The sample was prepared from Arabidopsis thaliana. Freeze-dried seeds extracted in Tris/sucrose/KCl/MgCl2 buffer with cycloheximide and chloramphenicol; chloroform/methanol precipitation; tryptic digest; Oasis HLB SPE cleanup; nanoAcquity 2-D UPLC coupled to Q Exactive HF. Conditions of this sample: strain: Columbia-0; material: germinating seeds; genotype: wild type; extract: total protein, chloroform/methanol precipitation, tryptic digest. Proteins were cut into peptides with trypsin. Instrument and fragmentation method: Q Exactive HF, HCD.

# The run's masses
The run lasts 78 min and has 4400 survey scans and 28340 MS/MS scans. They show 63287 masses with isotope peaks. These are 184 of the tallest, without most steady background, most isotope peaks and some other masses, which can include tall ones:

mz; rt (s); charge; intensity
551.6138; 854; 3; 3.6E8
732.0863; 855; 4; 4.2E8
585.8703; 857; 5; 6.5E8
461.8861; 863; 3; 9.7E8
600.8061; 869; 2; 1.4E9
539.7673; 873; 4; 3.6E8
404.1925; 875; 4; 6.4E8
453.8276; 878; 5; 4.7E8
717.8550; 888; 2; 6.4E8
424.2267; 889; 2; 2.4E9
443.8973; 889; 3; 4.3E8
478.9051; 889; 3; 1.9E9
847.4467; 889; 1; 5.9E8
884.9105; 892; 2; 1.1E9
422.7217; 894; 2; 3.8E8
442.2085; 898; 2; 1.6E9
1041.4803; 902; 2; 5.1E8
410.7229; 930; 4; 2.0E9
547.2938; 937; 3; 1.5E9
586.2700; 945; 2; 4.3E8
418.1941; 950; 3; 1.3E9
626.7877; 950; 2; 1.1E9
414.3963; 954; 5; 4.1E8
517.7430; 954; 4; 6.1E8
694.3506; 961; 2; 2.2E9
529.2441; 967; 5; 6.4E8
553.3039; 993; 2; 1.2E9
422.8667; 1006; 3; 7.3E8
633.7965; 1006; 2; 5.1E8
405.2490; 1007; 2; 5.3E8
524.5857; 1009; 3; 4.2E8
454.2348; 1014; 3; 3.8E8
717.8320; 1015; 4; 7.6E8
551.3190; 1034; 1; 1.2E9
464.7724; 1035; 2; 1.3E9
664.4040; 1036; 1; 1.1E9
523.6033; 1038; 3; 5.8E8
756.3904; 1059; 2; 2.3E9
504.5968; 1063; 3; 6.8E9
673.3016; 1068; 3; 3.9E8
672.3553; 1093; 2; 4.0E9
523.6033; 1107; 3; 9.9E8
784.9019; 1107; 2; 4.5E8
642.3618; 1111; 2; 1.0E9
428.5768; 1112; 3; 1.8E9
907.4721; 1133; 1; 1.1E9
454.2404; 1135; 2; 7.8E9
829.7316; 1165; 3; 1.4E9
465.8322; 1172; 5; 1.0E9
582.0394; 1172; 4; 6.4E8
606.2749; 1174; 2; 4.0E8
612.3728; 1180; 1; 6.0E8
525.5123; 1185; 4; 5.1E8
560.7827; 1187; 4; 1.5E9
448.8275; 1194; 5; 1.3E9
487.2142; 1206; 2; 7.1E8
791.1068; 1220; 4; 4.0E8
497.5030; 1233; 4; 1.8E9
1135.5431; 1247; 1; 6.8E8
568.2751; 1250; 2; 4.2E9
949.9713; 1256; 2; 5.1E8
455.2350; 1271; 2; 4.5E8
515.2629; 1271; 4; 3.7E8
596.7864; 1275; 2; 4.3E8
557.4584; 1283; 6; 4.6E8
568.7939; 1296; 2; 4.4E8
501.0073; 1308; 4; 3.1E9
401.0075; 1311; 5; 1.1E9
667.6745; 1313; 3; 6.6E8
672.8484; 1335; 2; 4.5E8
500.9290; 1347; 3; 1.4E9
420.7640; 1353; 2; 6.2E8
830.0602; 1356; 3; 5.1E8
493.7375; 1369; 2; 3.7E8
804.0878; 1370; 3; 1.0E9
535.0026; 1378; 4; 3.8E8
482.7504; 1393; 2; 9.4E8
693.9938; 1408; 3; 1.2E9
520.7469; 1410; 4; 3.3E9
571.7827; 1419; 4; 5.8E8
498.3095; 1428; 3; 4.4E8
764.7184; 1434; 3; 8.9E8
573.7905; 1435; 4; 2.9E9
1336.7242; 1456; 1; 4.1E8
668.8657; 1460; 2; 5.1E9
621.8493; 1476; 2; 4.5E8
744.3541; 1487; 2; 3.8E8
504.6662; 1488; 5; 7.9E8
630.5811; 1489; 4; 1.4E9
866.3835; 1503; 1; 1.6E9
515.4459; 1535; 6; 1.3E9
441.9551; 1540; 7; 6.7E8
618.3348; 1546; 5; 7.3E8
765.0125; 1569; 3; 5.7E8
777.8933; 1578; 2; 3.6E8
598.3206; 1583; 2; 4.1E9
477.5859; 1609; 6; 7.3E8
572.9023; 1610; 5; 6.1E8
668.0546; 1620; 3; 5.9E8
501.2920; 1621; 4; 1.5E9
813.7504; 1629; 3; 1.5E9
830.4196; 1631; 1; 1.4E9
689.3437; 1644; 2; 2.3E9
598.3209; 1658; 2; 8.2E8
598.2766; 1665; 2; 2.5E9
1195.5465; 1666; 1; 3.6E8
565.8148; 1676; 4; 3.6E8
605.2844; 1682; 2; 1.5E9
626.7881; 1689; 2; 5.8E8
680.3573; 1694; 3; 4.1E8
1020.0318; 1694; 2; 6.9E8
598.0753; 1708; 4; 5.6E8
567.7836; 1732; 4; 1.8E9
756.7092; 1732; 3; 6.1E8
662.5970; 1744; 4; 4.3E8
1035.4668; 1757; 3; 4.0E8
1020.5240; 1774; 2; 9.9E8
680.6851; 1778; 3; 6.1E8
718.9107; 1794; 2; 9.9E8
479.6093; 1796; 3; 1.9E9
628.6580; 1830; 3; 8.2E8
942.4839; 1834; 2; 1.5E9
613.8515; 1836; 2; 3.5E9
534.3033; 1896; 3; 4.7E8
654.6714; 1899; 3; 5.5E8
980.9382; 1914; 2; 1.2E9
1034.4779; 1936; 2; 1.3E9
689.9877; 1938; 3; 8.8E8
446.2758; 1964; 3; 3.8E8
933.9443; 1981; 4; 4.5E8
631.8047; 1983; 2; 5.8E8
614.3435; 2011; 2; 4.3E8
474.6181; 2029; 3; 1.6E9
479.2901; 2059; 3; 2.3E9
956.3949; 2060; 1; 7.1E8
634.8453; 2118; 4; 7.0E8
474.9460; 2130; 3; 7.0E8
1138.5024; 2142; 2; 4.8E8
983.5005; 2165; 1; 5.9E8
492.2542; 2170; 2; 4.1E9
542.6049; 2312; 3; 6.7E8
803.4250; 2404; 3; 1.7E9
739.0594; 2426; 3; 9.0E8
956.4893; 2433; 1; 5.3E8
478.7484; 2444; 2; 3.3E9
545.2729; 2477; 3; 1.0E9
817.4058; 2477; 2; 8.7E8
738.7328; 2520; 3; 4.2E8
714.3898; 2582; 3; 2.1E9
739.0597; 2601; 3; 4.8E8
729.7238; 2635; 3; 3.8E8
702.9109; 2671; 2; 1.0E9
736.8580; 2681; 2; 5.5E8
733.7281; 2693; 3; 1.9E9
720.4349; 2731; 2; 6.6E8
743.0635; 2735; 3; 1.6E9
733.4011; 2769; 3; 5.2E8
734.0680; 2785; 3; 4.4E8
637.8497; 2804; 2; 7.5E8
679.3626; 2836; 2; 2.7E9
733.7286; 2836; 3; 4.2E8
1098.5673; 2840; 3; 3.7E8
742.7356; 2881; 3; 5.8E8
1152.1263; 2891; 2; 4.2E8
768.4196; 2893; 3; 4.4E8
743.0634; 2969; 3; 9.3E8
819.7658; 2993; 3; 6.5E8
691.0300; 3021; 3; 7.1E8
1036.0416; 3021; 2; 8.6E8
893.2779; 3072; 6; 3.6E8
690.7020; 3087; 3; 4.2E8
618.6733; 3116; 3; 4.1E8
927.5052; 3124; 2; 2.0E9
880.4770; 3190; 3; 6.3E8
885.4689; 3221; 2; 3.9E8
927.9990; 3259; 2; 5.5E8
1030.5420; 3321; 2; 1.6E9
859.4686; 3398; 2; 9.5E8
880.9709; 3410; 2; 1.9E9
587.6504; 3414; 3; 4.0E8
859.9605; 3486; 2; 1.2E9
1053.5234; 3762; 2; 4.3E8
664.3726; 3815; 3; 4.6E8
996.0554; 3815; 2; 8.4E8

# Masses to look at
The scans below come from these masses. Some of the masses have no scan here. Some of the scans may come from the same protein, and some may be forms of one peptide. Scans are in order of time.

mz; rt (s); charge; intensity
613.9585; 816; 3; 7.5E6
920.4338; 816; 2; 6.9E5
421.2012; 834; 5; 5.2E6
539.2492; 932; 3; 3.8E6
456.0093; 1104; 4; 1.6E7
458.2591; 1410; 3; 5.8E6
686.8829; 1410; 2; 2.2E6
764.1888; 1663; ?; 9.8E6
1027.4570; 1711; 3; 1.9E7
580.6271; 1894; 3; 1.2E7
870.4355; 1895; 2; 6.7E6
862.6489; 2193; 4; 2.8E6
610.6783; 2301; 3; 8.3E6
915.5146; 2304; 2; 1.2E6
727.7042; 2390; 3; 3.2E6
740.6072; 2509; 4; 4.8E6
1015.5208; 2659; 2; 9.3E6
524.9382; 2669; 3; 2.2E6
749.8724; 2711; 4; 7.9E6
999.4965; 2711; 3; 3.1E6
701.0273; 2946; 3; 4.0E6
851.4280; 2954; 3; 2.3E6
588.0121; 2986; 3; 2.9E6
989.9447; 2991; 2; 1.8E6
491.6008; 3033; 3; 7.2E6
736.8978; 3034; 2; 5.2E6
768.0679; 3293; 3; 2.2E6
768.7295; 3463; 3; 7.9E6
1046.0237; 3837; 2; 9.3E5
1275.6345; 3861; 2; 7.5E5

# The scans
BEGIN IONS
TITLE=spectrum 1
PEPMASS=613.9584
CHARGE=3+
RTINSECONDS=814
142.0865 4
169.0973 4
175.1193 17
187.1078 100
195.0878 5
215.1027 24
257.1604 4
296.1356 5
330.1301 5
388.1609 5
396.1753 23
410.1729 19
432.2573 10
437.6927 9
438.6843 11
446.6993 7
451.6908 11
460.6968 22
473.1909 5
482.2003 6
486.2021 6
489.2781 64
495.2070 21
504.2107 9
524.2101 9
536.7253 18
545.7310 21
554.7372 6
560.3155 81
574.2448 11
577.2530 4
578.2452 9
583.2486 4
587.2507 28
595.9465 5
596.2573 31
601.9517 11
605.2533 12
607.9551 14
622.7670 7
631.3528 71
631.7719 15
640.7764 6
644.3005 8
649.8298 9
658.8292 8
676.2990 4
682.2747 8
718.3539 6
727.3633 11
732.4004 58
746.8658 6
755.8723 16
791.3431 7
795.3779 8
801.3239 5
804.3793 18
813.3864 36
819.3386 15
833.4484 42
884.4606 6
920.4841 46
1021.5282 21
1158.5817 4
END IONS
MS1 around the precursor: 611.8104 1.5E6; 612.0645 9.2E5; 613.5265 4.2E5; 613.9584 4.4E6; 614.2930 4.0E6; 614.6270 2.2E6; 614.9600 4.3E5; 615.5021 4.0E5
Peptide: DVDGHGTHTSTTAAGSAVR (very high, 99%)
Protein: Subtilisin-like protease SBT1.8 (SBT1.8, Q9ZUF6)
Peak annotations: 175.1193 y1, 187.1078 a2, 195.0878 internal GH, 215.1027 b2, 257.1604 y2-17, 296.1356 internal HGT, 330.1301 b3, 410.1729 b8(2+), 432.2573 y4, 451.6908 b9-18(2+), 460.6968 b9(2+), 489.2781 y5, 495.2070 b10-18(2+), 504.2107 b10(2+), 524.2101 b5, 545.7310 b11-18(2+), 554.7372 b11(2+), 560.3155 y6, 596.2573 b12-18(2+), 607.9551 precursor-18(3+), 631.3528 y7, 631.7719 b13-18(2+), 640.7764 b13(2+), 649.8298 y14-18(2+), 658.8292 y14(2+), 676.2990 b14(2+), 682.2747 b7, 718.3539 y15-18(2+), 727.3633 y15(2+), 732.4004 y8, 746.8658 y16-18(2+), 755.8723 y16(2+), 791.3431 a8, 801.3239 b8-18, 804.3793 y17-18(2+), 813.3864 y17(2+), 819.3386 b8, 833.4484 y9, 920.4841 y10, 1021.5282 y11, 1158.5817 y12

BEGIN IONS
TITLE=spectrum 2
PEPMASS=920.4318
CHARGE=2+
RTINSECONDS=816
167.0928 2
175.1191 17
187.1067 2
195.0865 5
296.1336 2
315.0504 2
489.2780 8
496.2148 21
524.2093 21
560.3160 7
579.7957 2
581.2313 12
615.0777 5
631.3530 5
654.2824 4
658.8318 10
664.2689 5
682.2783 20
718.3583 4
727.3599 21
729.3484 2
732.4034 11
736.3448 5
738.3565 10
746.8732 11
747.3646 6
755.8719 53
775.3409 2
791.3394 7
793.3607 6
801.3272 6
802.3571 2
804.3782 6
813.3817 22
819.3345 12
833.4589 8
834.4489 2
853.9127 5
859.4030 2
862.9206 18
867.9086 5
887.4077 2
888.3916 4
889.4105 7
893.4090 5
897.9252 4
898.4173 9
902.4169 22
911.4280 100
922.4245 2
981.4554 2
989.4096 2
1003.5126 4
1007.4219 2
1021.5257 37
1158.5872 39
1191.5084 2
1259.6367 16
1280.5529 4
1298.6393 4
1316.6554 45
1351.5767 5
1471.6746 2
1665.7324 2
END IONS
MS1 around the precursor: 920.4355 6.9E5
Same neutral mass as scan 1, at another charge and at about the same time. Recurring here: that scan's y7, y8, y11, y12, y14(2+), y15(2+), y16(2+) and y17(2+).
Peptide: DVDGHGTHTSTTAAGSAVR (very high, 99%)
Protein: Subtilisin-like protease SBT1.8 (SBT1.8, Q9ZUF6)
Peak annotations: 167.0928 internal GH-28, 175.1191 y1, 187.1067 a2, 195.0865 internal GH, 296.1336 internal HGT, 489.2780 y5, 496.2148 a5, 524.2093 b5, 560.3160 y6, 579.7957 y12(2+), 581.2313 b6, 631.3530 y7, 654.2824 a7, 658.8318 y14(2+), 664.2689 b7-18, 682.2783 b7, 718.3583 y15-18(2+), 727.3599 y15(2+), 732.4034 y8, 746.8732 y16-18(2+), 747.3646 y16-17(2+), 755.8719 y16(2+), 791.3394 a8, 801.3272 b8-18, 804.3782 y17-18(2+), 813.3817 y17(2+), 819.3345 b8, 853.9127 y18-18(2+), 862.9206 y18(2+), 911.4280 precursor-18(2+), 989.4096 b10-18, 1003.5126 y11-18, 1007.4219 b10, 1021.5257 y11, 1158.5872 y12, 1191.5084 b12-18, 1259.6367 y13, 1280.5529 b13, 1298.6393 y14-18, 1316.6554 y14, 1351.5767 b14, 1665.7324 b18

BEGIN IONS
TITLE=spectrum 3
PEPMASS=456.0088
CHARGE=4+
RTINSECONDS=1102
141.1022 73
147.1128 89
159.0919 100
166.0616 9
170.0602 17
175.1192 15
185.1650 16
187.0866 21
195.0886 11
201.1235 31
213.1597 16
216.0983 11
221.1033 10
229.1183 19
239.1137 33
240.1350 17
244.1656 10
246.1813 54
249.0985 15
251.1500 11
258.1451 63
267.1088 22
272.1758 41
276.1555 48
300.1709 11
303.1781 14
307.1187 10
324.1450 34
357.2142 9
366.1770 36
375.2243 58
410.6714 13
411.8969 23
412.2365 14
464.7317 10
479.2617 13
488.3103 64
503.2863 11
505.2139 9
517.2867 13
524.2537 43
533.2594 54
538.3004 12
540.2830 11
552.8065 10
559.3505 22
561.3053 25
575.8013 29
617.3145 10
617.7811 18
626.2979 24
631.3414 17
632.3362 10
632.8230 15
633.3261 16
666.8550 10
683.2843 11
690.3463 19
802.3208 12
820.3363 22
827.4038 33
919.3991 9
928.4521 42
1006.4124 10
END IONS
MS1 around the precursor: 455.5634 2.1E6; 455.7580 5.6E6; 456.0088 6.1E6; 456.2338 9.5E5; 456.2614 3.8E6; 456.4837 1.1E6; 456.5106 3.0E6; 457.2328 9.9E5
Peptide: VEHLKKPENWALVEK via the M+1 peak (very high, 99%)
Protein: Adenosine kinase 1 (ADK1, Q9SF85)
Peak annotations: 147.1128 y1, 159.0919 W immonium, 201.1235 a2, 229.1183 b2, 240.1350 b4(2+), 258.1451 y2-18, 276.1555 y2, 357.2142 y3-18, 366.1770 b3, 375.2243 y3, 479.2617 b4, 488.3103 y4, 538.3004 b9(2+), 559.3505 y5, 631.3414 b10(2+), 666.8550 b11(2+)

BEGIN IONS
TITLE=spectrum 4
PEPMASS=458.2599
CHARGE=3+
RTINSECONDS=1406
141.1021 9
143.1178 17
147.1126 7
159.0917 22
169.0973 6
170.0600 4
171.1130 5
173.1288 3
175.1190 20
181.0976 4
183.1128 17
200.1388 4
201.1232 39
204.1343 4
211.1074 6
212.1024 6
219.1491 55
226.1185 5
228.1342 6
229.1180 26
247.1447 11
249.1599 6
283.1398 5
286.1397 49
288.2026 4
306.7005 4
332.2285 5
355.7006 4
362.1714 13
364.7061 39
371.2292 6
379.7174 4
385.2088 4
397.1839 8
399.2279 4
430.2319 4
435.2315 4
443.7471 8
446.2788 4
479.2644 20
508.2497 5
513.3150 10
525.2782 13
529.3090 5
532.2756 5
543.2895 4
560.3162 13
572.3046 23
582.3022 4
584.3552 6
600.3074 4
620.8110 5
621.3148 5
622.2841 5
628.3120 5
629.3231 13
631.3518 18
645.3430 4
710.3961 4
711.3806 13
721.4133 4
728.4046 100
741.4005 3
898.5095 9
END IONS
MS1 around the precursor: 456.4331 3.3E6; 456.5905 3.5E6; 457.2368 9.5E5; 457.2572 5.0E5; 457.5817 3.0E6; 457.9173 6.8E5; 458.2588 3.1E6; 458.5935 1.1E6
Peptide: FVDIGIPANNKGK (very high, 99%)
Protein: Small ribosomal subunit protein uS2z (RPSaA, Q08682) (or a close relative)
Peak annotations: 141.1021 internal PA-28, 143.1178 internal IG-28, 147.1126 y1, 169.0973 internal PA, 171.1130 internal IG, 201.1232 internal DI-28, 204.1343 y2, 219.1491 a2, 229.1180 internal DI, 247.1447 b2, 283.1398 internal PAN, 286.1397 internal DIG, 332.2285 y3, 362.1714 b3, 364.7061 y7(2+), 385.2088 internal VDIG, 397.1839 internal PANN, 525.2782 internal PANNK, 532.2756 b5, 543.2895 y5-17, 560.3162 y5, 582.3022 internal PANNKG, 631.3518 y6, 711.3806 y7-17, 728.4046 y7, 898.5095 y9

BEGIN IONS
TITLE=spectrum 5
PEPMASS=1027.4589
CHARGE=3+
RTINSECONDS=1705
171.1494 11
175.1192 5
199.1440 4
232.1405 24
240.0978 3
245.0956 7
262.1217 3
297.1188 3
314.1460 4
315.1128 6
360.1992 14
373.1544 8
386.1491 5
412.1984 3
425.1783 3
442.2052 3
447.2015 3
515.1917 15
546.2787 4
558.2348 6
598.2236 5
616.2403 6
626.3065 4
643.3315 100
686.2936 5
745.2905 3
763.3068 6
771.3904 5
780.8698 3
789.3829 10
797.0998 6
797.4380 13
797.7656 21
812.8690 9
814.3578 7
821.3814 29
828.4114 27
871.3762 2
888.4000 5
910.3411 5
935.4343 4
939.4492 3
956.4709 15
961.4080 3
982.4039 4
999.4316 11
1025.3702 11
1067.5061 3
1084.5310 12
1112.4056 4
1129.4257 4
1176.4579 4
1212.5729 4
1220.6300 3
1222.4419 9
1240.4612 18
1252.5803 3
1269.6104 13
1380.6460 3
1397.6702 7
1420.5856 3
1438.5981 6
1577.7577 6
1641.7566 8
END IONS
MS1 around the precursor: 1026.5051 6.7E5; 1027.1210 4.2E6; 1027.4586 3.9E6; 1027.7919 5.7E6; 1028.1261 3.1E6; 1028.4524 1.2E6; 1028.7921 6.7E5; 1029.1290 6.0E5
Peptide: no confident match

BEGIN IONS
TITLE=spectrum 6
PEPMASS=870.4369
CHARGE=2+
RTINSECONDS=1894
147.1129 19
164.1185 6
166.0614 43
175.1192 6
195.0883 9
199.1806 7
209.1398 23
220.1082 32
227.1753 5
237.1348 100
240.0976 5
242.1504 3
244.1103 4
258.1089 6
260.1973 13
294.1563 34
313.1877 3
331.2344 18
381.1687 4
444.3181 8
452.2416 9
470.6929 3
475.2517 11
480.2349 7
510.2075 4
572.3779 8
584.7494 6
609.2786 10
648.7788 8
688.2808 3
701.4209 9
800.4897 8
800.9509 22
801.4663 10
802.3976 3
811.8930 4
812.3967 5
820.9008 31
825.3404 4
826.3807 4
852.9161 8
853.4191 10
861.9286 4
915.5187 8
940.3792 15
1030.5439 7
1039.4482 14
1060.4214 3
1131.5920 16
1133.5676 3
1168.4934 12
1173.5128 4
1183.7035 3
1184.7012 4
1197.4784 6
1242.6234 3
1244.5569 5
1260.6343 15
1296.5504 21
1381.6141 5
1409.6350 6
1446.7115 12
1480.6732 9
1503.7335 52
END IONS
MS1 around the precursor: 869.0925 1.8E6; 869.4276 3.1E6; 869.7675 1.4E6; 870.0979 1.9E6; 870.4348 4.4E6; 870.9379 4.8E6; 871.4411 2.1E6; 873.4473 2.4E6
Peptide: VHGWETDDVEQIAIK (very high, 99%)
Protein: Adenosine kinase 1 (ADK1, Q9SF85)
Peak annotations: 147.1129 y1, 195.0883 internal HG, 209.1398 a2, 237.1348 b2, 240.0976 internal EQ-18, 242.1504 internal QI, 244.1103 internal GW, 258.1089 internal EQ, 260.1973 y2, 294.1563 b3, 313.1877 internal QIA, 331.2344 y3, 381.1687 internal HGW, 444.3181 y4, 452.2416 a4, 470.6929 b8(2+), 480.2349 b4, 510.2075 internal HGWE, 572.3779 y5, 584.7494 b10(2+), 609.2786 b5, 648.7788 b11(2+), 701.4209 y6, 800.4897 y7, 811.8930 y14-18(2+), 812.3967 y14-18(2+)+i, 820.9008 y14(2+), 861.9286 precursor-17(2+), 915.5187 y8, 940.3792 b8, 1030.5439 y9, 1039.4482 b9, 1131.5920 y10, 1168.4934 b10, 1242.6234 y11-18, 1260.6343 y11, 1296.5504 b11, 1409.6350 b12, 1446.7115 y12, 1480.6732 b13, 1503.7335 y13

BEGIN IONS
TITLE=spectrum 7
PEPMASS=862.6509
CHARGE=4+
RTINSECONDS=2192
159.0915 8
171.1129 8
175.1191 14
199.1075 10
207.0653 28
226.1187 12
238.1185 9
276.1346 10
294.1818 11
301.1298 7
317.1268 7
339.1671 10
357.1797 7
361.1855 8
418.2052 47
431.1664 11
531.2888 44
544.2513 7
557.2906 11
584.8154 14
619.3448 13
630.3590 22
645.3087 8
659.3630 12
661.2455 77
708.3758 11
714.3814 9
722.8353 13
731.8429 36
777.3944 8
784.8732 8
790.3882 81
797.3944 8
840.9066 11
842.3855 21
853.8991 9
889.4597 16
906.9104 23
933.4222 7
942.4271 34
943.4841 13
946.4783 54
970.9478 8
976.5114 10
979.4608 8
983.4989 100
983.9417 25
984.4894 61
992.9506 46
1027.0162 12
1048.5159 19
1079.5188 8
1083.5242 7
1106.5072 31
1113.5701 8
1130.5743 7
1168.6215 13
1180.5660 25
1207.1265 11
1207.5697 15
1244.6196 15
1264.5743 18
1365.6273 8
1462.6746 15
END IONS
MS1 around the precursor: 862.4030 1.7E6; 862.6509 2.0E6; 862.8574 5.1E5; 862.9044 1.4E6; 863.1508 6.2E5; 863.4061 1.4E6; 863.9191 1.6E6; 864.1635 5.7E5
Peptide: KDATAAGVYVHYYEDEATPTGTC[Carbamidomethyl]GVC[Carbamidomethyl]VLGGER via the M+1 peak (very high, 99%)
Protein: Adenosine kinase 1 (ADK1, Q9SF85)
Peak annotations: 171.1129 internal LG, 175.1191 y1, 199.1075 internal TP, 226.1187 b2-18, 301.1298 internal HY, 317.1268 internal C[Carbamidomethyl]GV, 357.1797 internal TPTG, 361.1855 y3, 418.2052 y4, 531.2888 y5, 557.2906 b11(2+), 630.3590 y6, 714.3814 b8, 722.8353 y14-18(2+), 731.8429 y14(2+), 784.8732 b14(2+), 790.3882 y7, 842.3855 b15(2+), 889.4597 y8, 906.9104 b16(2+), 933.4222 b17-18(2+), 942.4271 b17(2+), 946.4783 y9, 976.5114 b10, 983.9417 b18-18(2+), 992.9506 b18(2+), 1106.5072 y10, 1113.5701 b11, 1264.5743 y12, 1365.6273 y13, 1462.6746 y14

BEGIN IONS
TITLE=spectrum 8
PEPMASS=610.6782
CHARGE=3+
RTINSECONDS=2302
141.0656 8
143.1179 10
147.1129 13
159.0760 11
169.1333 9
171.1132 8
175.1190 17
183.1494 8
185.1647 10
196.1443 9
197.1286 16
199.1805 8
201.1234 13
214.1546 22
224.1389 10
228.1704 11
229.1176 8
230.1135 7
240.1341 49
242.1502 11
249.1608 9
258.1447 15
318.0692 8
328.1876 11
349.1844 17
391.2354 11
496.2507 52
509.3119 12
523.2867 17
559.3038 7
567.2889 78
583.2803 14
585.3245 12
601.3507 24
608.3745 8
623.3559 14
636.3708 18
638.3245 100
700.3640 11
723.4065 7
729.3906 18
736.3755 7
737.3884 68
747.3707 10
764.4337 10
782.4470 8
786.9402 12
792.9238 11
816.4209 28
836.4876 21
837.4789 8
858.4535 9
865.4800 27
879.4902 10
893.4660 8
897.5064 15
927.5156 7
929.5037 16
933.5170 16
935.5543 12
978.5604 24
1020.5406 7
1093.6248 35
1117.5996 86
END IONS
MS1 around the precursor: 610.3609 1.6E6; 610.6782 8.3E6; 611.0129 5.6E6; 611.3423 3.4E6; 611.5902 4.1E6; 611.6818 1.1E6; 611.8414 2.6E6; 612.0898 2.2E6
Peptide: GTVLDVKPSPVVAAFSSR (very high, 99%)
Protein: Subtilisin-like protease SBT1.8 (SBT1.8, Q9ZUF6)
Peak annotations: 141.0656 b2-18, 143.1179 internal VA-28, 159.0760 b2, 169.1333 internal PV-28, 171.1132 internal VA, 175.1190 y1, 197.1286 internal PV, 201.1234 internal TV, 228.1704 internal VK, 229.1176 internal LD, 240.1341 b3-18, 242.1502 internal VAA, 258.1447 b3, 328.1876 internal VLD, 349.1844 y3, 496.2507 y4, 559.3038 y11(2+), 567.2889 y5, 585.3245 b6, 623.3559 y12(2+), 638.3245 y6, 737.3884 y7, 786.9402 y15(2+), 879.4902 b9-18, 897.5064 b9, 933.5170 y9, 1020.5406 y10, 1093.6248 b11, 1117.5996 y11

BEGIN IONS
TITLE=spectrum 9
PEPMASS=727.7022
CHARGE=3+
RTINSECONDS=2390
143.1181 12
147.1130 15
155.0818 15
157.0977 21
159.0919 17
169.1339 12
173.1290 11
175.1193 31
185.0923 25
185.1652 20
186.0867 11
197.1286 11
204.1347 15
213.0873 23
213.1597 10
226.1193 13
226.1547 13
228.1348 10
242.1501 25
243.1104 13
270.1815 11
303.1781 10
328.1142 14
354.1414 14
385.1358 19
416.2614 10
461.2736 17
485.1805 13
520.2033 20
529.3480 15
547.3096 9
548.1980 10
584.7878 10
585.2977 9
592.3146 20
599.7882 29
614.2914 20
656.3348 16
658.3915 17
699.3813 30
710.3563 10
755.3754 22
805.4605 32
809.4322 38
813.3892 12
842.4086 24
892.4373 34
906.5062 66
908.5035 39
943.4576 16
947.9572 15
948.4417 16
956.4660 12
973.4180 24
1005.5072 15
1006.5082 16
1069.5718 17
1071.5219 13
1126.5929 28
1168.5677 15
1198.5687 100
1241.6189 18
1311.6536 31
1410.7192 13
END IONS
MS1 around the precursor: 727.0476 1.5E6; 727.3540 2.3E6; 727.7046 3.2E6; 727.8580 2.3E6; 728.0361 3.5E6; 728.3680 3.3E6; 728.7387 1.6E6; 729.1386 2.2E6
Peptide: [Carbamidomethyl]-VAQWMLQVPGATSYMGSIGK (high, 90%)
Protein: Adenosine kinase 1 (ADK1, Q9SF85)
Peak annotations: 147.1130 y1, 157.0977 b1, 159.0919 W immonium, 204.1347 y2, 228.1348 b2, 461.2736 y5, 584.7878 y12(2+), 592.3146 y6, 755.3754 y7, 842.4086 y8, 943.4576 y9, 1071.5219 y11, 1168.5677 y12

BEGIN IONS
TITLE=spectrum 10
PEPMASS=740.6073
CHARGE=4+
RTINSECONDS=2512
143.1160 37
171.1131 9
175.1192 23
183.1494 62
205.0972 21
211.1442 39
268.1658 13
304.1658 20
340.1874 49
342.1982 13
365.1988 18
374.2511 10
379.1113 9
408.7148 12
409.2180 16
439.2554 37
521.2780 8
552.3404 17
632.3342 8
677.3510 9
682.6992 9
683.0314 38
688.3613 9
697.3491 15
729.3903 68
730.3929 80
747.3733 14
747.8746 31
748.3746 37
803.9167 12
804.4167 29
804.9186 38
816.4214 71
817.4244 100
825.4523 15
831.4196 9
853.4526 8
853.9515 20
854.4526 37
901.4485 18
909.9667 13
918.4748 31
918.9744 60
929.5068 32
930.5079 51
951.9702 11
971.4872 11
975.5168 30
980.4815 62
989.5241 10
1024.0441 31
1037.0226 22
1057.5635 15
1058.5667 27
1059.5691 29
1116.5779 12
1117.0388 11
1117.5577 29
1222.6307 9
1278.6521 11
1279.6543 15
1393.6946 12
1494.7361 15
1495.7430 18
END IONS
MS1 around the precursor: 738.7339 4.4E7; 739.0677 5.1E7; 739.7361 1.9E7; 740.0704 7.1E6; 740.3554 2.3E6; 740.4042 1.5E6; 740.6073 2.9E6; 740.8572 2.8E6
Peptide: not identified

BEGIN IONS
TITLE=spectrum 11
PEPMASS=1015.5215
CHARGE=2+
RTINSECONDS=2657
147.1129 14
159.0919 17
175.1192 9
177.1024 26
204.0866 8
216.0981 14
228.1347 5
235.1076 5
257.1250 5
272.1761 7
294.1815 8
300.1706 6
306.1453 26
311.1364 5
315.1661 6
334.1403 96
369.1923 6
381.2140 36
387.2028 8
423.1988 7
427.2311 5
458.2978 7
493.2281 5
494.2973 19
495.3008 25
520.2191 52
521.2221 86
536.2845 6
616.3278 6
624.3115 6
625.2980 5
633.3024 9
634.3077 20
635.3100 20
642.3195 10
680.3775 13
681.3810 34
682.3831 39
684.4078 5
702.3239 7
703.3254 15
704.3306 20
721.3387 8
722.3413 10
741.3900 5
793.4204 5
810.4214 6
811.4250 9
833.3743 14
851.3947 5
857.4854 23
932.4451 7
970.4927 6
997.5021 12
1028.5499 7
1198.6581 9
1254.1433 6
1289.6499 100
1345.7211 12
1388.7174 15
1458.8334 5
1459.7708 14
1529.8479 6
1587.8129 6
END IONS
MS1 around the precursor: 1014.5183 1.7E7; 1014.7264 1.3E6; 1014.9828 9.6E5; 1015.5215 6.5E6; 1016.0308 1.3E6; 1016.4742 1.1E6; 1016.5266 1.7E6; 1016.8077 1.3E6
Peptide: SQVQQAVPFLVGC[Carbamidomethyl]PAC[Carbamidomethyl]LR (very high, 99%)
Protein: Patched family protein (ATNPC1-2, F4JTN1)
Peak annotations: 175.1192 y1, 216.0981 b2, 315.1661 b3, 427.2311 internal VQQA, 616.3278 y5, 624.3115 b6-18, 625.2980 b6-17, 642.3195 b6, 741.3900 b7, 833.3743 y7, 932.4451 y8, 1289.6499 y11, 1388.7174 y12, 1587.8129 y14

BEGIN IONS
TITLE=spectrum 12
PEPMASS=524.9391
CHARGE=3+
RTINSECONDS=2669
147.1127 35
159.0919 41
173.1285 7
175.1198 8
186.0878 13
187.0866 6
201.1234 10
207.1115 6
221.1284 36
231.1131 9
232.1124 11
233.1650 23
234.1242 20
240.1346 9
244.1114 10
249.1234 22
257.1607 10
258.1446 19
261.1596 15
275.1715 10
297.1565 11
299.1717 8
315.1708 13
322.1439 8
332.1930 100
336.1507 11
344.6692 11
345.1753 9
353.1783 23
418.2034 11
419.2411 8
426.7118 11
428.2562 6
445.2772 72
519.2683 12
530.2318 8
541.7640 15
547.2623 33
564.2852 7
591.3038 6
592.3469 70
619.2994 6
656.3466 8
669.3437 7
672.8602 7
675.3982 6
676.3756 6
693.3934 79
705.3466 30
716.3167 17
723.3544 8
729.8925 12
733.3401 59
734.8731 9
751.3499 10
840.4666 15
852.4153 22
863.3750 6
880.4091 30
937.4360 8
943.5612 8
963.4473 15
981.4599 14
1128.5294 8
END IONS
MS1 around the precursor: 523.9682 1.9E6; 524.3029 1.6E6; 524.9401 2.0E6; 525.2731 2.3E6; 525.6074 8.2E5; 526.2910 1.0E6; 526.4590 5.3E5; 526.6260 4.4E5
Peptide: NFREWFTFIGQK (very high, 99%)
Protein: Patched family protein (ATNPC1-2, F4JTN1)
Peak annotations: 147.1127 y1, 159.0919 W immonium, 186.0878 internal GQ, 221.1284 internal FT-28, 231.1131 internal FT-18, 233.1650 internal FI-28, 234.1242 a2, 244.1114 b2-18, 249.1234 internal FT, 257.1607 y2-18, 258.1446 y2-17, 261.1596 internal FI, 275.1715 y2, 299.1717 internal IGQ, 332.1930 y3, 445.2772 y4, 519.2683 a4, 530.2318 b4-17, 547.2623 b4, 592.3469 y5, 619.2994 internal FREW, 656.3466 y10(2+), 693.3934 y6, 705.3466 a5, 716.3167 b5-17, 733.3401 b5, 840.4666 y7, 852.4153 a6, 880.4091 b6, 963.4473 b7-18, 981.4599 b7, 1128.5294 b8

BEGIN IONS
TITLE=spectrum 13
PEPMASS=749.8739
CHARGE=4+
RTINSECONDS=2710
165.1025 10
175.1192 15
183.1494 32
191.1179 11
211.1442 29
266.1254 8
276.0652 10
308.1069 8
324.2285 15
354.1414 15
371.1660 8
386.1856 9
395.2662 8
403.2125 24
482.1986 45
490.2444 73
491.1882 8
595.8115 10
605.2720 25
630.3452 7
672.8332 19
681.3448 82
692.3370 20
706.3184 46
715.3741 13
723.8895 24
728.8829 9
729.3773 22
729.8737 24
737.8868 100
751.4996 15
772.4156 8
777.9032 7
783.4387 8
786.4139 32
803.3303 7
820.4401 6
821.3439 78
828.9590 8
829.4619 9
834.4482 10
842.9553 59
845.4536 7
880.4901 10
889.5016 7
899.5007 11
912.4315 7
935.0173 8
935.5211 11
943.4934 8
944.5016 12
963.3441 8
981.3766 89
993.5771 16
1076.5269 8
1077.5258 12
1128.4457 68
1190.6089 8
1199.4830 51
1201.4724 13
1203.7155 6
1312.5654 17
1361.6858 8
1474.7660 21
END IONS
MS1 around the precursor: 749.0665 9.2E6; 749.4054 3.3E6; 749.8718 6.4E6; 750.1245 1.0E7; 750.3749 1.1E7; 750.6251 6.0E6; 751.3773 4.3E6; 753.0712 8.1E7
Peptide: TDHQPIKEGALGNIPIIAFC[Carbamidomethyl]DTDSPMR (very high, 99%)
Protein: Small ribosomal subunit protein uS2z (RPSaA, Q08682)
Peak annotations: 175.1192 y1, 183.1494 internal PI-28, 211.1442 internal PI, 266.1254 internal HQ, 276.0652 internal C[Carbamidomethyl]D, 308.1069 internal FC[Carbamidomethyl], 324.2285 internal IPI, 354.1414 b3, 386.1856 y3-17, 395.2662 internal PIIA, 403.2125 y3, 482.1986 b4, 490.2444 y4, 491.1882 y8(2+), 595.8115 b11(2+), 605.2720 y5, 672.8332 b13-17(2+), 681.3448 b13(2+), 692.3370 b6, 706.3184 y6, 728.8829 b14-18(2+), 729.3773 b14-17(2+), 729.8737 b14-17(2+)+i, 737.8868 b14(2+), 777.9032 b15-17(2+), 786.4139 b15(2+), 803.3303 y7-18, 821.3439 y7, 834.4482 b16-17(2+), 842.9553 b16(2+), 899.5007 b17(2+), 935.0173 b18(2+), 935.5211 b18(2+)+i, 981.3766 y8, 1077.5258 b10, 1128.4457 y9, 1190.6089 b11, 1199.4830 y10, 1312.5654 y11, 1361.6858 b13, 1474.7660 b14

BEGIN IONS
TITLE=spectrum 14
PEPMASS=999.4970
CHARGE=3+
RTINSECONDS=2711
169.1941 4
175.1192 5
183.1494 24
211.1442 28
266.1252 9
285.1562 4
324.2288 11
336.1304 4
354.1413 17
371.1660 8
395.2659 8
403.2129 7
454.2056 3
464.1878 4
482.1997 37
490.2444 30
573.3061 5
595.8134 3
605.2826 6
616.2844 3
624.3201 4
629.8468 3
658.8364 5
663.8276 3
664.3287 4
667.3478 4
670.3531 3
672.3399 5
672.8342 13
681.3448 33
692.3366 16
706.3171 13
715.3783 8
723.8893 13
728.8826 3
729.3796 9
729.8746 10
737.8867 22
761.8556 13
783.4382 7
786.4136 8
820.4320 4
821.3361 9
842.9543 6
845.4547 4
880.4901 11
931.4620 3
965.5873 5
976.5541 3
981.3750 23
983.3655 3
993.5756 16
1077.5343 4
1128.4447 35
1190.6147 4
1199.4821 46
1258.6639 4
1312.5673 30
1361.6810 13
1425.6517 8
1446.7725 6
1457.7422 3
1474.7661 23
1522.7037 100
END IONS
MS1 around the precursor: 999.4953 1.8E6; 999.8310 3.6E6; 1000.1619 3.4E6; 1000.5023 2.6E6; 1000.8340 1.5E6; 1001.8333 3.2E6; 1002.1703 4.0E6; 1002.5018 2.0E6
Same neutral mass as scan 13, at another charge and at about the same time. The peaks in common include that scan's y1, y3, y4, y6, y8, y9, y10 and y11.
Peptide: TDHQPIKEGALGNIPIIAFC[Carbamidomethyl]DTDSPMR (very high, 99%)
Protein: Small ribosomal subunit protein uS2z (RPSaA, Q08682)
Peak annotations: 175.1192 y1, 183.1494 internal PI-28, 211.1442 internal PI, 266.1252 internal HQ, 285.1562 internal LGN, 324.2288 internal IPI, 336.1304 b3-18, 354.1413 b3, 395.2659 internal PIIA, 403.2129 y3, 454.2056 a4, 464.1878 b4-18, 482.1997 b4, 490.2444 y4, 595.8134 b11(2+), 624.3201 b12(2+), 672.3399 b13-18(2+), 672.8342 b13-17(2+), 681.3448 b13(2+), 692.3366 b6, 706.3171 y6, 728.8826 b14-18(2+), 729.3796 b14-17(2+), 729.8746 b14-17(2+)+i, 737.8867 b14(2+), 761.8556 y13(2+), 786.4136 b15(2+), 820.4320 b7, 842.9543 b16(2+), 931.4620 b8-18, 981.3750 y8, 1077.5343 b10, 1128.4447 y9, 1190.6147 b11, 1199.4821 y10, 1312.5673 y11, 1361.6810 b13, 1425.6517 y12, 1446.7725 a14, 1457.7422 b14-17, 1474.7661 b14, 1522.7037 y13

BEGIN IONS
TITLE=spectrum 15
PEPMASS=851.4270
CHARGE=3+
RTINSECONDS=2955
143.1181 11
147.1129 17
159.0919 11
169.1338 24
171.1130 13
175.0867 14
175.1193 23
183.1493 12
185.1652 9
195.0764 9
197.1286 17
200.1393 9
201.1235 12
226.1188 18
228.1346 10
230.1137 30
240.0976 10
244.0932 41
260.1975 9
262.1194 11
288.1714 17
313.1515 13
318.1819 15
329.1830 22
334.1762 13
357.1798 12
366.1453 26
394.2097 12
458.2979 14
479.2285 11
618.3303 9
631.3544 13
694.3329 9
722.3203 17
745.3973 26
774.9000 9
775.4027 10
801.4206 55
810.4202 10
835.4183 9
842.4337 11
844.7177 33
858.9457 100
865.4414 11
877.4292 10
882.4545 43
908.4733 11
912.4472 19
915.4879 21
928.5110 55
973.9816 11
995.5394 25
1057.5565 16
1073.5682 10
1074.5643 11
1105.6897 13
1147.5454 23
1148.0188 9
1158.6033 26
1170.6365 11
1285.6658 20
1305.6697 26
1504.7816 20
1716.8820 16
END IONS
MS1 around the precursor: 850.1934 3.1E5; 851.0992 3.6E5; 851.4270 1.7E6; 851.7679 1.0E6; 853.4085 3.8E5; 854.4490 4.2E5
Peptide: TQFNIMSGTSMSC[Carbamidomethyl]PHISGLAGLLK via the M+2 peak (moderate, 65%)
Protein: Subtilisin-like protease SBT1.8 (SBT1.8, Q9ZUF6), if the peptide is right
Peak annotations: 147.1129 y1, 230.1137 b2, 260.1975 y2, 973.9816 y19(2+), 1105.6897 y11

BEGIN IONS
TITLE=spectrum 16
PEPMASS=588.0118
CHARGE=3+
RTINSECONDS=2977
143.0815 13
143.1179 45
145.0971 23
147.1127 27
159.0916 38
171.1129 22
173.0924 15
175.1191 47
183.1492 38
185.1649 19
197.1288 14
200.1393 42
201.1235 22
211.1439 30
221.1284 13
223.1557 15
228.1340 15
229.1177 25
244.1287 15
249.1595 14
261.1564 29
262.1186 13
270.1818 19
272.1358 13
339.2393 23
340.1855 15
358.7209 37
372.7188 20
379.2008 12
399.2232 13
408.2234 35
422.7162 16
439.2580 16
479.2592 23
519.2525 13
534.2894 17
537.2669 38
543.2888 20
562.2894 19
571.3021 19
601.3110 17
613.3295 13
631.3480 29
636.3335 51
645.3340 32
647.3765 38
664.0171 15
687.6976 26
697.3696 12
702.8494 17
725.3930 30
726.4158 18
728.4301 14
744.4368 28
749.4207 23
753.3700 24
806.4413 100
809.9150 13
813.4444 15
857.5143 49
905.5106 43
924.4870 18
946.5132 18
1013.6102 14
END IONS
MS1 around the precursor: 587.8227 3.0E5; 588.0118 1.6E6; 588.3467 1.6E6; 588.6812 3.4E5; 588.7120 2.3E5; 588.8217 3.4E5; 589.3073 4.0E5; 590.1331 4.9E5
Peptide: IKEYLPIVGLVEFNK (very high, 99%)
Protein: Aspartate aminotransferase 3, chloroplastic (ASP3, P46644)
Peak annotations: 147.1127 y1, 244.1287 y2-17, 261.1564 y2, 270.1818 internal IVG, 372.7188 b6(2+), 399.2232 internal GLVE, 408.2234 y3, 519.2525 y4-18, 534.2894 b4, 537.2669 y4, 636.3335 y5, 647.3765 b5, 726.4158 b6-18, 744.4368 b6, 749.4207 y6, 806.4413 y7, 857.5143 b7, 905.5106 y8, 1013.6102 b9

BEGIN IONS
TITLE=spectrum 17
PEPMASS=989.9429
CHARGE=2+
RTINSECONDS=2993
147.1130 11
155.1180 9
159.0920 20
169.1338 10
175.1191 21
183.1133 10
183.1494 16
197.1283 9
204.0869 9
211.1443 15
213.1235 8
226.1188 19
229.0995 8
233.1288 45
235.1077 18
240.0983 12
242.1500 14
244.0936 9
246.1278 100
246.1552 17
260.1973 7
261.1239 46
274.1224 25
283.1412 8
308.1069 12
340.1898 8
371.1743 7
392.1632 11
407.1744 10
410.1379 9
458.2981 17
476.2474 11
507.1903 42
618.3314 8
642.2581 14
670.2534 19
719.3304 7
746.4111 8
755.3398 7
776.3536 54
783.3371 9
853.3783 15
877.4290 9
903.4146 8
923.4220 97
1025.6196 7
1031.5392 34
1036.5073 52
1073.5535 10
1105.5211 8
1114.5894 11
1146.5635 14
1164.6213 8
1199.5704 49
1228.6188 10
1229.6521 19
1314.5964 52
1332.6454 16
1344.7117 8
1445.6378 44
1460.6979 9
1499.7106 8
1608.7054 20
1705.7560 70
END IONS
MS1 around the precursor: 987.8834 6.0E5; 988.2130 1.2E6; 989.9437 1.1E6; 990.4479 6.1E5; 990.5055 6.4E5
Peptide: C[Carbamidomethyl]LPYMDYIFGNETEAR (very high, 99%)
Protein: Adenosine kinase 1 (ADK1, Q9SF85)
Peak annotations: 175.1191 y1, 183.1494 internal LP-28, 211.1443 internal LP, 233.1288 internal PY-28, 244.0936 internal NE, 246.1278 a2, 246.1552 y2, 261.1239 internal PY, 274.1224 b2, 371.1743 b3, 392.1632 internal PYM, 410.1379 internal YMD, 476.2474 y4, 507.1903 internal PYMD, 670.2534 internal PYMDY, 719.3304 y6, 776.3536 y7, 783.3371 internal PYMDYI, 853.3783 y14(2+), 923.4220 y8, 1036.5073 y9, 1199.5704 y10, 1314.5964 y11, 1445.6378 y12, 1608.7054 y13, 1705.7560 y14

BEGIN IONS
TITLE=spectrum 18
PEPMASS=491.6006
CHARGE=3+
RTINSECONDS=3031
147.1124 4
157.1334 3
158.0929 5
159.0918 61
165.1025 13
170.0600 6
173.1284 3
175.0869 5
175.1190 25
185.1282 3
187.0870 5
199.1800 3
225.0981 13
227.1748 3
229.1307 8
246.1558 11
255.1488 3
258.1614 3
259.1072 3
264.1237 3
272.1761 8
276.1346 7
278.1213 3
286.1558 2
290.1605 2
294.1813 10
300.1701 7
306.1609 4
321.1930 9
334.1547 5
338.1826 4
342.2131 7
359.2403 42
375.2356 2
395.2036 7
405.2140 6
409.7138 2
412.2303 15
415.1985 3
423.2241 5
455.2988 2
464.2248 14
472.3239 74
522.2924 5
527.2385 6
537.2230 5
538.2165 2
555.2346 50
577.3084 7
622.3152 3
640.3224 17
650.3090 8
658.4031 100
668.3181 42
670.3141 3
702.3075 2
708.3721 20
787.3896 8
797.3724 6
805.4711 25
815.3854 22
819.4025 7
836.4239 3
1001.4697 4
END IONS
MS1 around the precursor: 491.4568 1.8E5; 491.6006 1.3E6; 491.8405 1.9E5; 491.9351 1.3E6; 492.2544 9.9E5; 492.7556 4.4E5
Peptide: HSIGC[Carbamidomethyl]LFWLLAR (very high, 99%)
Protein: Small ribosomal subunit protein uS2z (RPSaA, Q08682) (or a close relative)
Peak annotations: 157.1334 internal LA-28, 158.0929 y1-17, 159.0918 W immonium, 175.1190 y1, 185.1282 internal LA, 199.1800 internal LL-28, 225.0981 b2, 227.1748 internal LL, 229.1307 y2-17, 246.1558 y2, 272.1761 internal WL-28, 278.1213 b5(2+), 300.1701 internal WL, 306.1609 internal FW-28, 321.1930 y5-17(2+), 334.1547 internal FW, 338.1826 b3, 342.2131 y3-17, 359.2403 y3, 395.2036 b4, 455.2988 y4-17, 472.3239 y4, 527.2385 a5, 537.2230 b5-18, 555.2346 b5, 640.3224 a6, 650.3090 b6-18, 658.4031 y5, 668.3181 b6, 787.3896 a7, 797.3724 b7-18, 805.4711 y6, 815.3854 b7, 1001.4697 b8
Probable co-eluting peptide: FQWVEFK, 2+, precursor 492.25. Ions: 147.1124 y1, 276.1346 b2, 294.1813 y2, 423.2241 y3, 522.2924 y4, 708.3721 y5, 836.4239 y6

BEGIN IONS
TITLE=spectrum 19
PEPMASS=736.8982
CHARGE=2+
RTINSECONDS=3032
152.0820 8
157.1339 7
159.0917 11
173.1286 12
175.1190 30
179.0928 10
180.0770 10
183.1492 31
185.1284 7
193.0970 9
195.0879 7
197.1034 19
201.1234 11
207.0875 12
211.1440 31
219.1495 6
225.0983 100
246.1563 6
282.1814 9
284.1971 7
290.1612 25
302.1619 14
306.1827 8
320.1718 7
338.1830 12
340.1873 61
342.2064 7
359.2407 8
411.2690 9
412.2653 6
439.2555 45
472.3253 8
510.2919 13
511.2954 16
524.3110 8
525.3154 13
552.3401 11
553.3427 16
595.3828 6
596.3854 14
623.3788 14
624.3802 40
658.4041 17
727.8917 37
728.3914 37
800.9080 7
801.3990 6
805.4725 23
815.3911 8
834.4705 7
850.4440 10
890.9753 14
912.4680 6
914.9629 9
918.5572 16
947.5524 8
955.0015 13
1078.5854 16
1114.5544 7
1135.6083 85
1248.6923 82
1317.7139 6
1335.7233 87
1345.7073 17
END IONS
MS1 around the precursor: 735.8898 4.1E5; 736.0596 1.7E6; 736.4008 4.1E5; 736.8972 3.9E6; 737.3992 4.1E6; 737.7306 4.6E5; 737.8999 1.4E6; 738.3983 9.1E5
Same neutral mass as scan 18, at another charge and at about the same time. The peaks in common include scan 18's b3, b7, y1, y2, y3, y4, y5 and y6.
Peptide: HSIGC[Carbamidomethyl]LFWLLAR (very high, 99%)
Protein: Small ribosomal subunit protein uS2z (RPSaA, Q08682) (or a close relative)
Peak annotations: 157.1339 internal LA-28, 159.0917 W immonium, 173.1286 internal SI-28, 175.1190 y1, 185.1284 internal LA, 197.1034 a2, 201.1234 internal SI, 207.0875 b2-18, 225.0983 b2, 246.1563 y2, 320.1718 b3-18, 338.1830 b3, 359.2407 y3, 472.3253 y4, 658.4041 y5, 727.8917 precursor-18(2+), 728.3914 precursor-18(2+)+i, 805.4725 y6, 815.3911 b7, 918.5572 y7, 1078.5854 y8, 1114.5544 b9, 1135.6083 y9, 1248.6923 y10, 1317.7139 y11-18, 1335.7233 y11

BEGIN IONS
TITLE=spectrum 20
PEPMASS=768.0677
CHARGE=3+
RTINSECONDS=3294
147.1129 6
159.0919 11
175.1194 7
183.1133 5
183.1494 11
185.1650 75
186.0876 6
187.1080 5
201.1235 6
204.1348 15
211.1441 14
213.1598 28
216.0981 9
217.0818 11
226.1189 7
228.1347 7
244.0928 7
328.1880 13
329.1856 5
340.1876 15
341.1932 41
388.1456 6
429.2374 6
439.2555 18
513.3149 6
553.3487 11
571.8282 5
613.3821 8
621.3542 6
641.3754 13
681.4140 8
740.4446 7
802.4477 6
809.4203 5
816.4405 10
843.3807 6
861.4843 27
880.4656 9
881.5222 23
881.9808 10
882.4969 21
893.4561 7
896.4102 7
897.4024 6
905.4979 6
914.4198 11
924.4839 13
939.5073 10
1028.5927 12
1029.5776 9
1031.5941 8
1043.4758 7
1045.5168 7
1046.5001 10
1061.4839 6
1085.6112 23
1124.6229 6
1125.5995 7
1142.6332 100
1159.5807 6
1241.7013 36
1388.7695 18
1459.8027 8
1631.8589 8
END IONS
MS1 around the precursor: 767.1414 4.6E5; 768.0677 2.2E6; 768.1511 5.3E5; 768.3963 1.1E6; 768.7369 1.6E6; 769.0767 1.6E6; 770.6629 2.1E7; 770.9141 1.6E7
Peptide: LVDTNGAGDAFVGGFLSQLVHGK (very high, 99%)
Protein: Adenosine kinase 1 (ADK1, Q9SF85)
Peak annotations: 147.1129 y1, 183.1133 internal LS-18, 185.1650 a2, 186.0876 internal GAG, 187.1080 y2-17, 201.1235 internal LS, 204.1348 y2, 213.1598 b2, 216.0981 internal TN, 217.0818 internal DT, 244.0928 internal AGD, 328.1880 b3, 341.1932 y3, 388.1456 internal DTNG, 429.2374 b4, 553.3487 y5, 571.8282 y11(2+), 621.3542 y12(2+), 681.4140 y6, 816.4405 y16(2+), 843.3807 b9, 880.4656 y18(2+), 881.5222 y8, 896.4102 b10-18, 897.4024 b10-17, 914.4198 b10, 1028.5927 y9, 1043.4758 b11-18, 1045.5168 y21(2+), 1061.4839 b11, 1085.6112 y10, 1124.6229 y11-18, 1125.5995 y11-17, 1142.6332 y11, 1241.7013 y12, 1388.7695 y13, 1459.8027 y14, 1631.8589 y16

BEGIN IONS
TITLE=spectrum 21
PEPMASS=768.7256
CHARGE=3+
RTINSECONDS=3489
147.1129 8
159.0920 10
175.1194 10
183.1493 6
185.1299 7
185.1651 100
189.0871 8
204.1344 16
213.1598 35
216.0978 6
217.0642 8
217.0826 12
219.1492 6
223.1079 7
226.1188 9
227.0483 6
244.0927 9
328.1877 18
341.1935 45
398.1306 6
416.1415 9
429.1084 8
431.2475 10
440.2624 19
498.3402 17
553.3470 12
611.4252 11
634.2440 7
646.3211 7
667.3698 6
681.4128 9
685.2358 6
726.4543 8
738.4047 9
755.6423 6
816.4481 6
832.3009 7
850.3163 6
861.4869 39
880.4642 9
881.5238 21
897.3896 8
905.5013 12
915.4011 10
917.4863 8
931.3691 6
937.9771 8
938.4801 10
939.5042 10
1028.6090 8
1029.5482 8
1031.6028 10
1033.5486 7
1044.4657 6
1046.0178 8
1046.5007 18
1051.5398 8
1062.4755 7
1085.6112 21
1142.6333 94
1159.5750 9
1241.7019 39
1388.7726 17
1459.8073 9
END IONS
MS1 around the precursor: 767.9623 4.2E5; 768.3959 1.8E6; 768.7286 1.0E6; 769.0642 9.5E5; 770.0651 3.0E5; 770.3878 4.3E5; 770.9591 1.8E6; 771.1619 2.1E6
Peptide: LVDTN[Deamidated]GAGDAFVGGFLSQLVHGK via the M+1 peak (high, 90%)
Protein: Adenosine kinase 1 (ADK1, Q9SF85)
Peak annotations: 147.1129 y1, 185.1651 a2, 189.0871 internal DT-28, 204.1344 y2, 213.1598 b2, 216.0978 internal SQ, 217.0826 internal DT, 244.0927 internal N[Deamidated]GA, 328.1877 b3, 341.1935 y3, 440.2624 y4, 553.3470 y5, 880.4642 y18(2+), 881.5238 y8, 897.3896 b10-18, 915.4011 b10, 937.9771 y19(2+), 938.4801 y19(2+)+i, 1044.4657 b11-18, 1046.0178 y21(2+), 1062.4755 b11, 1085.6112 y10, 1142.6333 y11, 1241.7019 y12, 1388.7726 y13, 1459.8073 y14

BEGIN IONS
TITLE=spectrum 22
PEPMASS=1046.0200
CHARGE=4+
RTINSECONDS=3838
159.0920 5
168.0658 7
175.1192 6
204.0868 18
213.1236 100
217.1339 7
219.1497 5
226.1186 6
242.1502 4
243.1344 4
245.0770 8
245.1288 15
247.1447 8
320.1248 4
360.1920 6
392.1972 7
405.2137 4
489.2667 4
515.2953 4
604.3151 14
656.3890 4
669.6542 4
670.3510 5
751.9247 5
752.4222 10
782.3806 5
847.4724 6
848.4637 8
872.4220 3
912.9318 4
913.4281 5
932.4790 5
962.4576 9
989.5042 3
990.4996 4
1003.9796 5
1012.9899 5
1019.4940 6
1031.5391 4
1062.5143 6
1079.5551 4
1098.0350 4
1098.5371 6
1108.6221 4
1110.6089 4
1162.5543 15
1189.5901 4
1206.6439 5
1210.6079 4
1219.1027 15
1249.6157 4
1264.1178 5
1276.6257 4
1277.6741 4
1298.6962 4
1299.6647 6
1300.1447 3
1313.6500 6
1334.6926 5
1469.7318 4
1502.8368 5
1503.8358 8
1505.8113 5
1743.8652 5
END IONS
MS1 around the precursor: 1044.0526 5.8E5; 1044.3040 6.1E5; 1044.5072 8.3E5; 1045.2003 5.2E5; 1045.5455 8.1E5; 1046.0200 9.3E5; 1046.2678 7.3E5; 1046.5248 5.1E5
Peptide: no reliable match

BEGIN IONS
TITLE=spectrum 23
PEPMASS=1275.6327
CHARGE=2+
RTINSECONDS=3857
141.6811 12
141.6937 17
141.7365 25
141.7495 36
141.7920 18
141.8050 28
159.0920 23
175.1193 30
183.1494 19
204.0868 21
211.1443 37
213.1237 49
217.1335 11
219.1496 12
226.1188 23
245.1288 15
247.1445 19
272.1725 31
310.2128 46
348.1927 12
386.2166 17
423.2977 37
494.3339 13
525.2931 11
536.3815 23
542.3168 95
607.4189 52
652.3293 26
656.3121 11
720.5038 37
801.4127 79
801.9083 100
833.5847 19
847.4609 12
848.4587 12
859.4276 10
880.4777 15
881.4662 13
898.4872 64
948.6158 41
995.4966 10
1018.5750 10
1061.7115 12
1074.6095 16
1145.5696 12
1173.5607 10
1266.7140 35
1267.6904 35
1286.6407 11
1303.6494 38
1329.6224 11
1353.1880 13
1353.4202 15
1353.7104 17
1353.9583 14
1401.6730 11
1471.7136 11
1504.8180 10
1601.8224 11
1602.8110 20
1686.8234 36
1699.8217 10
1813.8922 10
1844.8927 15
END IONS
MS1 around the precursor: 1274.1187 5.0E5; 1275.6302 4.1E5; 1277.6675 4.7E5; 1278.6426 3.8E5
Peptide: VFTMNLSAPFIC[Carbamidomethyl]EFFKDVQEK (high, 90%)
Protein: Adenosine kinase 1 (ADK1, Q9SF85) (or a close relative)
Peak annotations: 219.1496 a2, 247.1445 b2, 348.1927 b3, 656.3121 y10-18(2+), 1329.6224 y10, 1686.8234 y13, 1844.8927 y15

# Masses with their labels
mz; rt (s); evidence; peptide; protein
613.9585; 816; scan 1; DVDGHGTHTSTTAAGSAVR; SBT1.8
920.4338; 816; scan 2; DVDGHGTHTSTTAAGSAVR; SBT1.8
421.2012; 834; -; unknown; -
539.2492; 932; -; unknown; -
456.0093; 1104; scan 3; VEHLKKPENWALVEK via the M+1 peak; ADK1
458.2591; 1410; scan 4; FVDIGIPANNKGK; RPSaA (or a close relative)
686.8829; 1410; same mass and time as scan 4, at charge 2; FVDIGIPANNKGK; RPSaA (or a close relative)
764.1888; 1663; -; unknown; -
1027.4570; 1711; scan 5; unknown; -
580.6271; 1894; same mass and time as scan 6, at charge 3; VHGWETDDVEQIAIK; ADK1
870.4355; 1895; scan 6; VHGWETDDVEQIAIK; ADK1
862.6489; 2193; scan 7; KDATAAGVYVHYYEDEATPTGTC[Carbamidomethyl]GVC[Carbamidomethyl]VLGGER via the M+1 peak; ADK1
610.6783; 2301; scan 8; GTVLDVKPSPVVAAFSSR; SBT1.8
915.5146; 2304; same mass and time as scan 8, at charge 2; GTVLDVKPSPVVAAFSSR; SBT1.8
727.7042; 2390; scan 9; [Carbamidomethyl]-VAQWMLQVPGATSYMGSIGK; ADK1
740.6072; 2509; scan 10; unknown; -
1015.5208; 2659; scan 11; SQVQQAVPFLVGC[Carbamidomethyl]PAC[Carbamidomethyl]LR; ATNPC1-2
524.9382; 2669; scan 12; NFREWFTFIGQK; ATNPC1-2
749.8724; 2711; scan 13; TDHQPIKEGALGNIPIIAFC[Carbamidomethyl]DTDSPMR; RPSaA
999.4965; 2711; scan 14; TDHQPIKEGALGNIPIIAFC[Carbamidomethyl]DTDSPMR; RPSaA
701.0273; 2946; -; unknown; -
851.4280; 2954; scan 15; TQFNIMSGTSMSC[Carbamidomethyl]PHISGLAGLLK via the M+2 peak (uncertain); SBT1.8, if the peptide is right
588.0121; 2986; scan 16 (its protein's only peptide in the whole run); IKEYLPIVGLVEFNK; ASP3 (rests on one peptide)
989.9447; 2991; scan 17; C[Carbamidomethyl]LPYMDYIFGNETEAR; ADK1
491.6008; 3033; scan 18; HSIGC[Carbamidomethyl]LFWLLAR; RPSaA (or a close relative)
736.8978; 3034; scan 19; HSIGC[Carbamidomethyl]LFWLLAR; RPSaA (or a close relative)
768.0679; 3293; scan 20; LVDTNGAGDAFVGGFLSQLVHGK; ADK1
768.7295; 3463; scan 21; LVDTN[Deamidated]GAGDAFVGGFLSQLVHGK via the M+1 peak; ADK1
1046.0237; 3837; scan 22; unknown; -
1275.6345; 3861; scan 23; VFTMNLSAPFIC[Carbamidomethyl]EFFKDVQEK; ADK1 (or a close relative)

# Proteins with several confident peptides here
- Scans 1, 2 and 8: 2 peptides of Subtilisin-like protease SBT1.8 (SBT1.8, Q9ZUF6). These scans cover residues 204-222 and 469-486 of its 754 residues. Scan 15 may belong here too.
- Scans 3, 6, 7, 9, 17, 20, 21 and 23: 7 peptides of Adenosine kinase 1 (ADK1, Q9SF85). These scans cover residues 73-92, 101-132, 146-160, 191-227, 232-246 and 291-313 of its 344 residues. 1 of the peptides could also come from a close relative.
- Scans 4, 13, 14, 18 and 19: 3 peptides of Small ribosomal subunit protein uS2z (RPSaA, Q08682). These scans cover residues 133-184 of its 298 residues. 2 of the peptides could also come from a close relative.
- Scans 11 and 12: 2 peptides of Patched family protein (ATNPC1-2, F4JTN1). These scans cover residues 95-112 and 186-197 of its 1297 residues.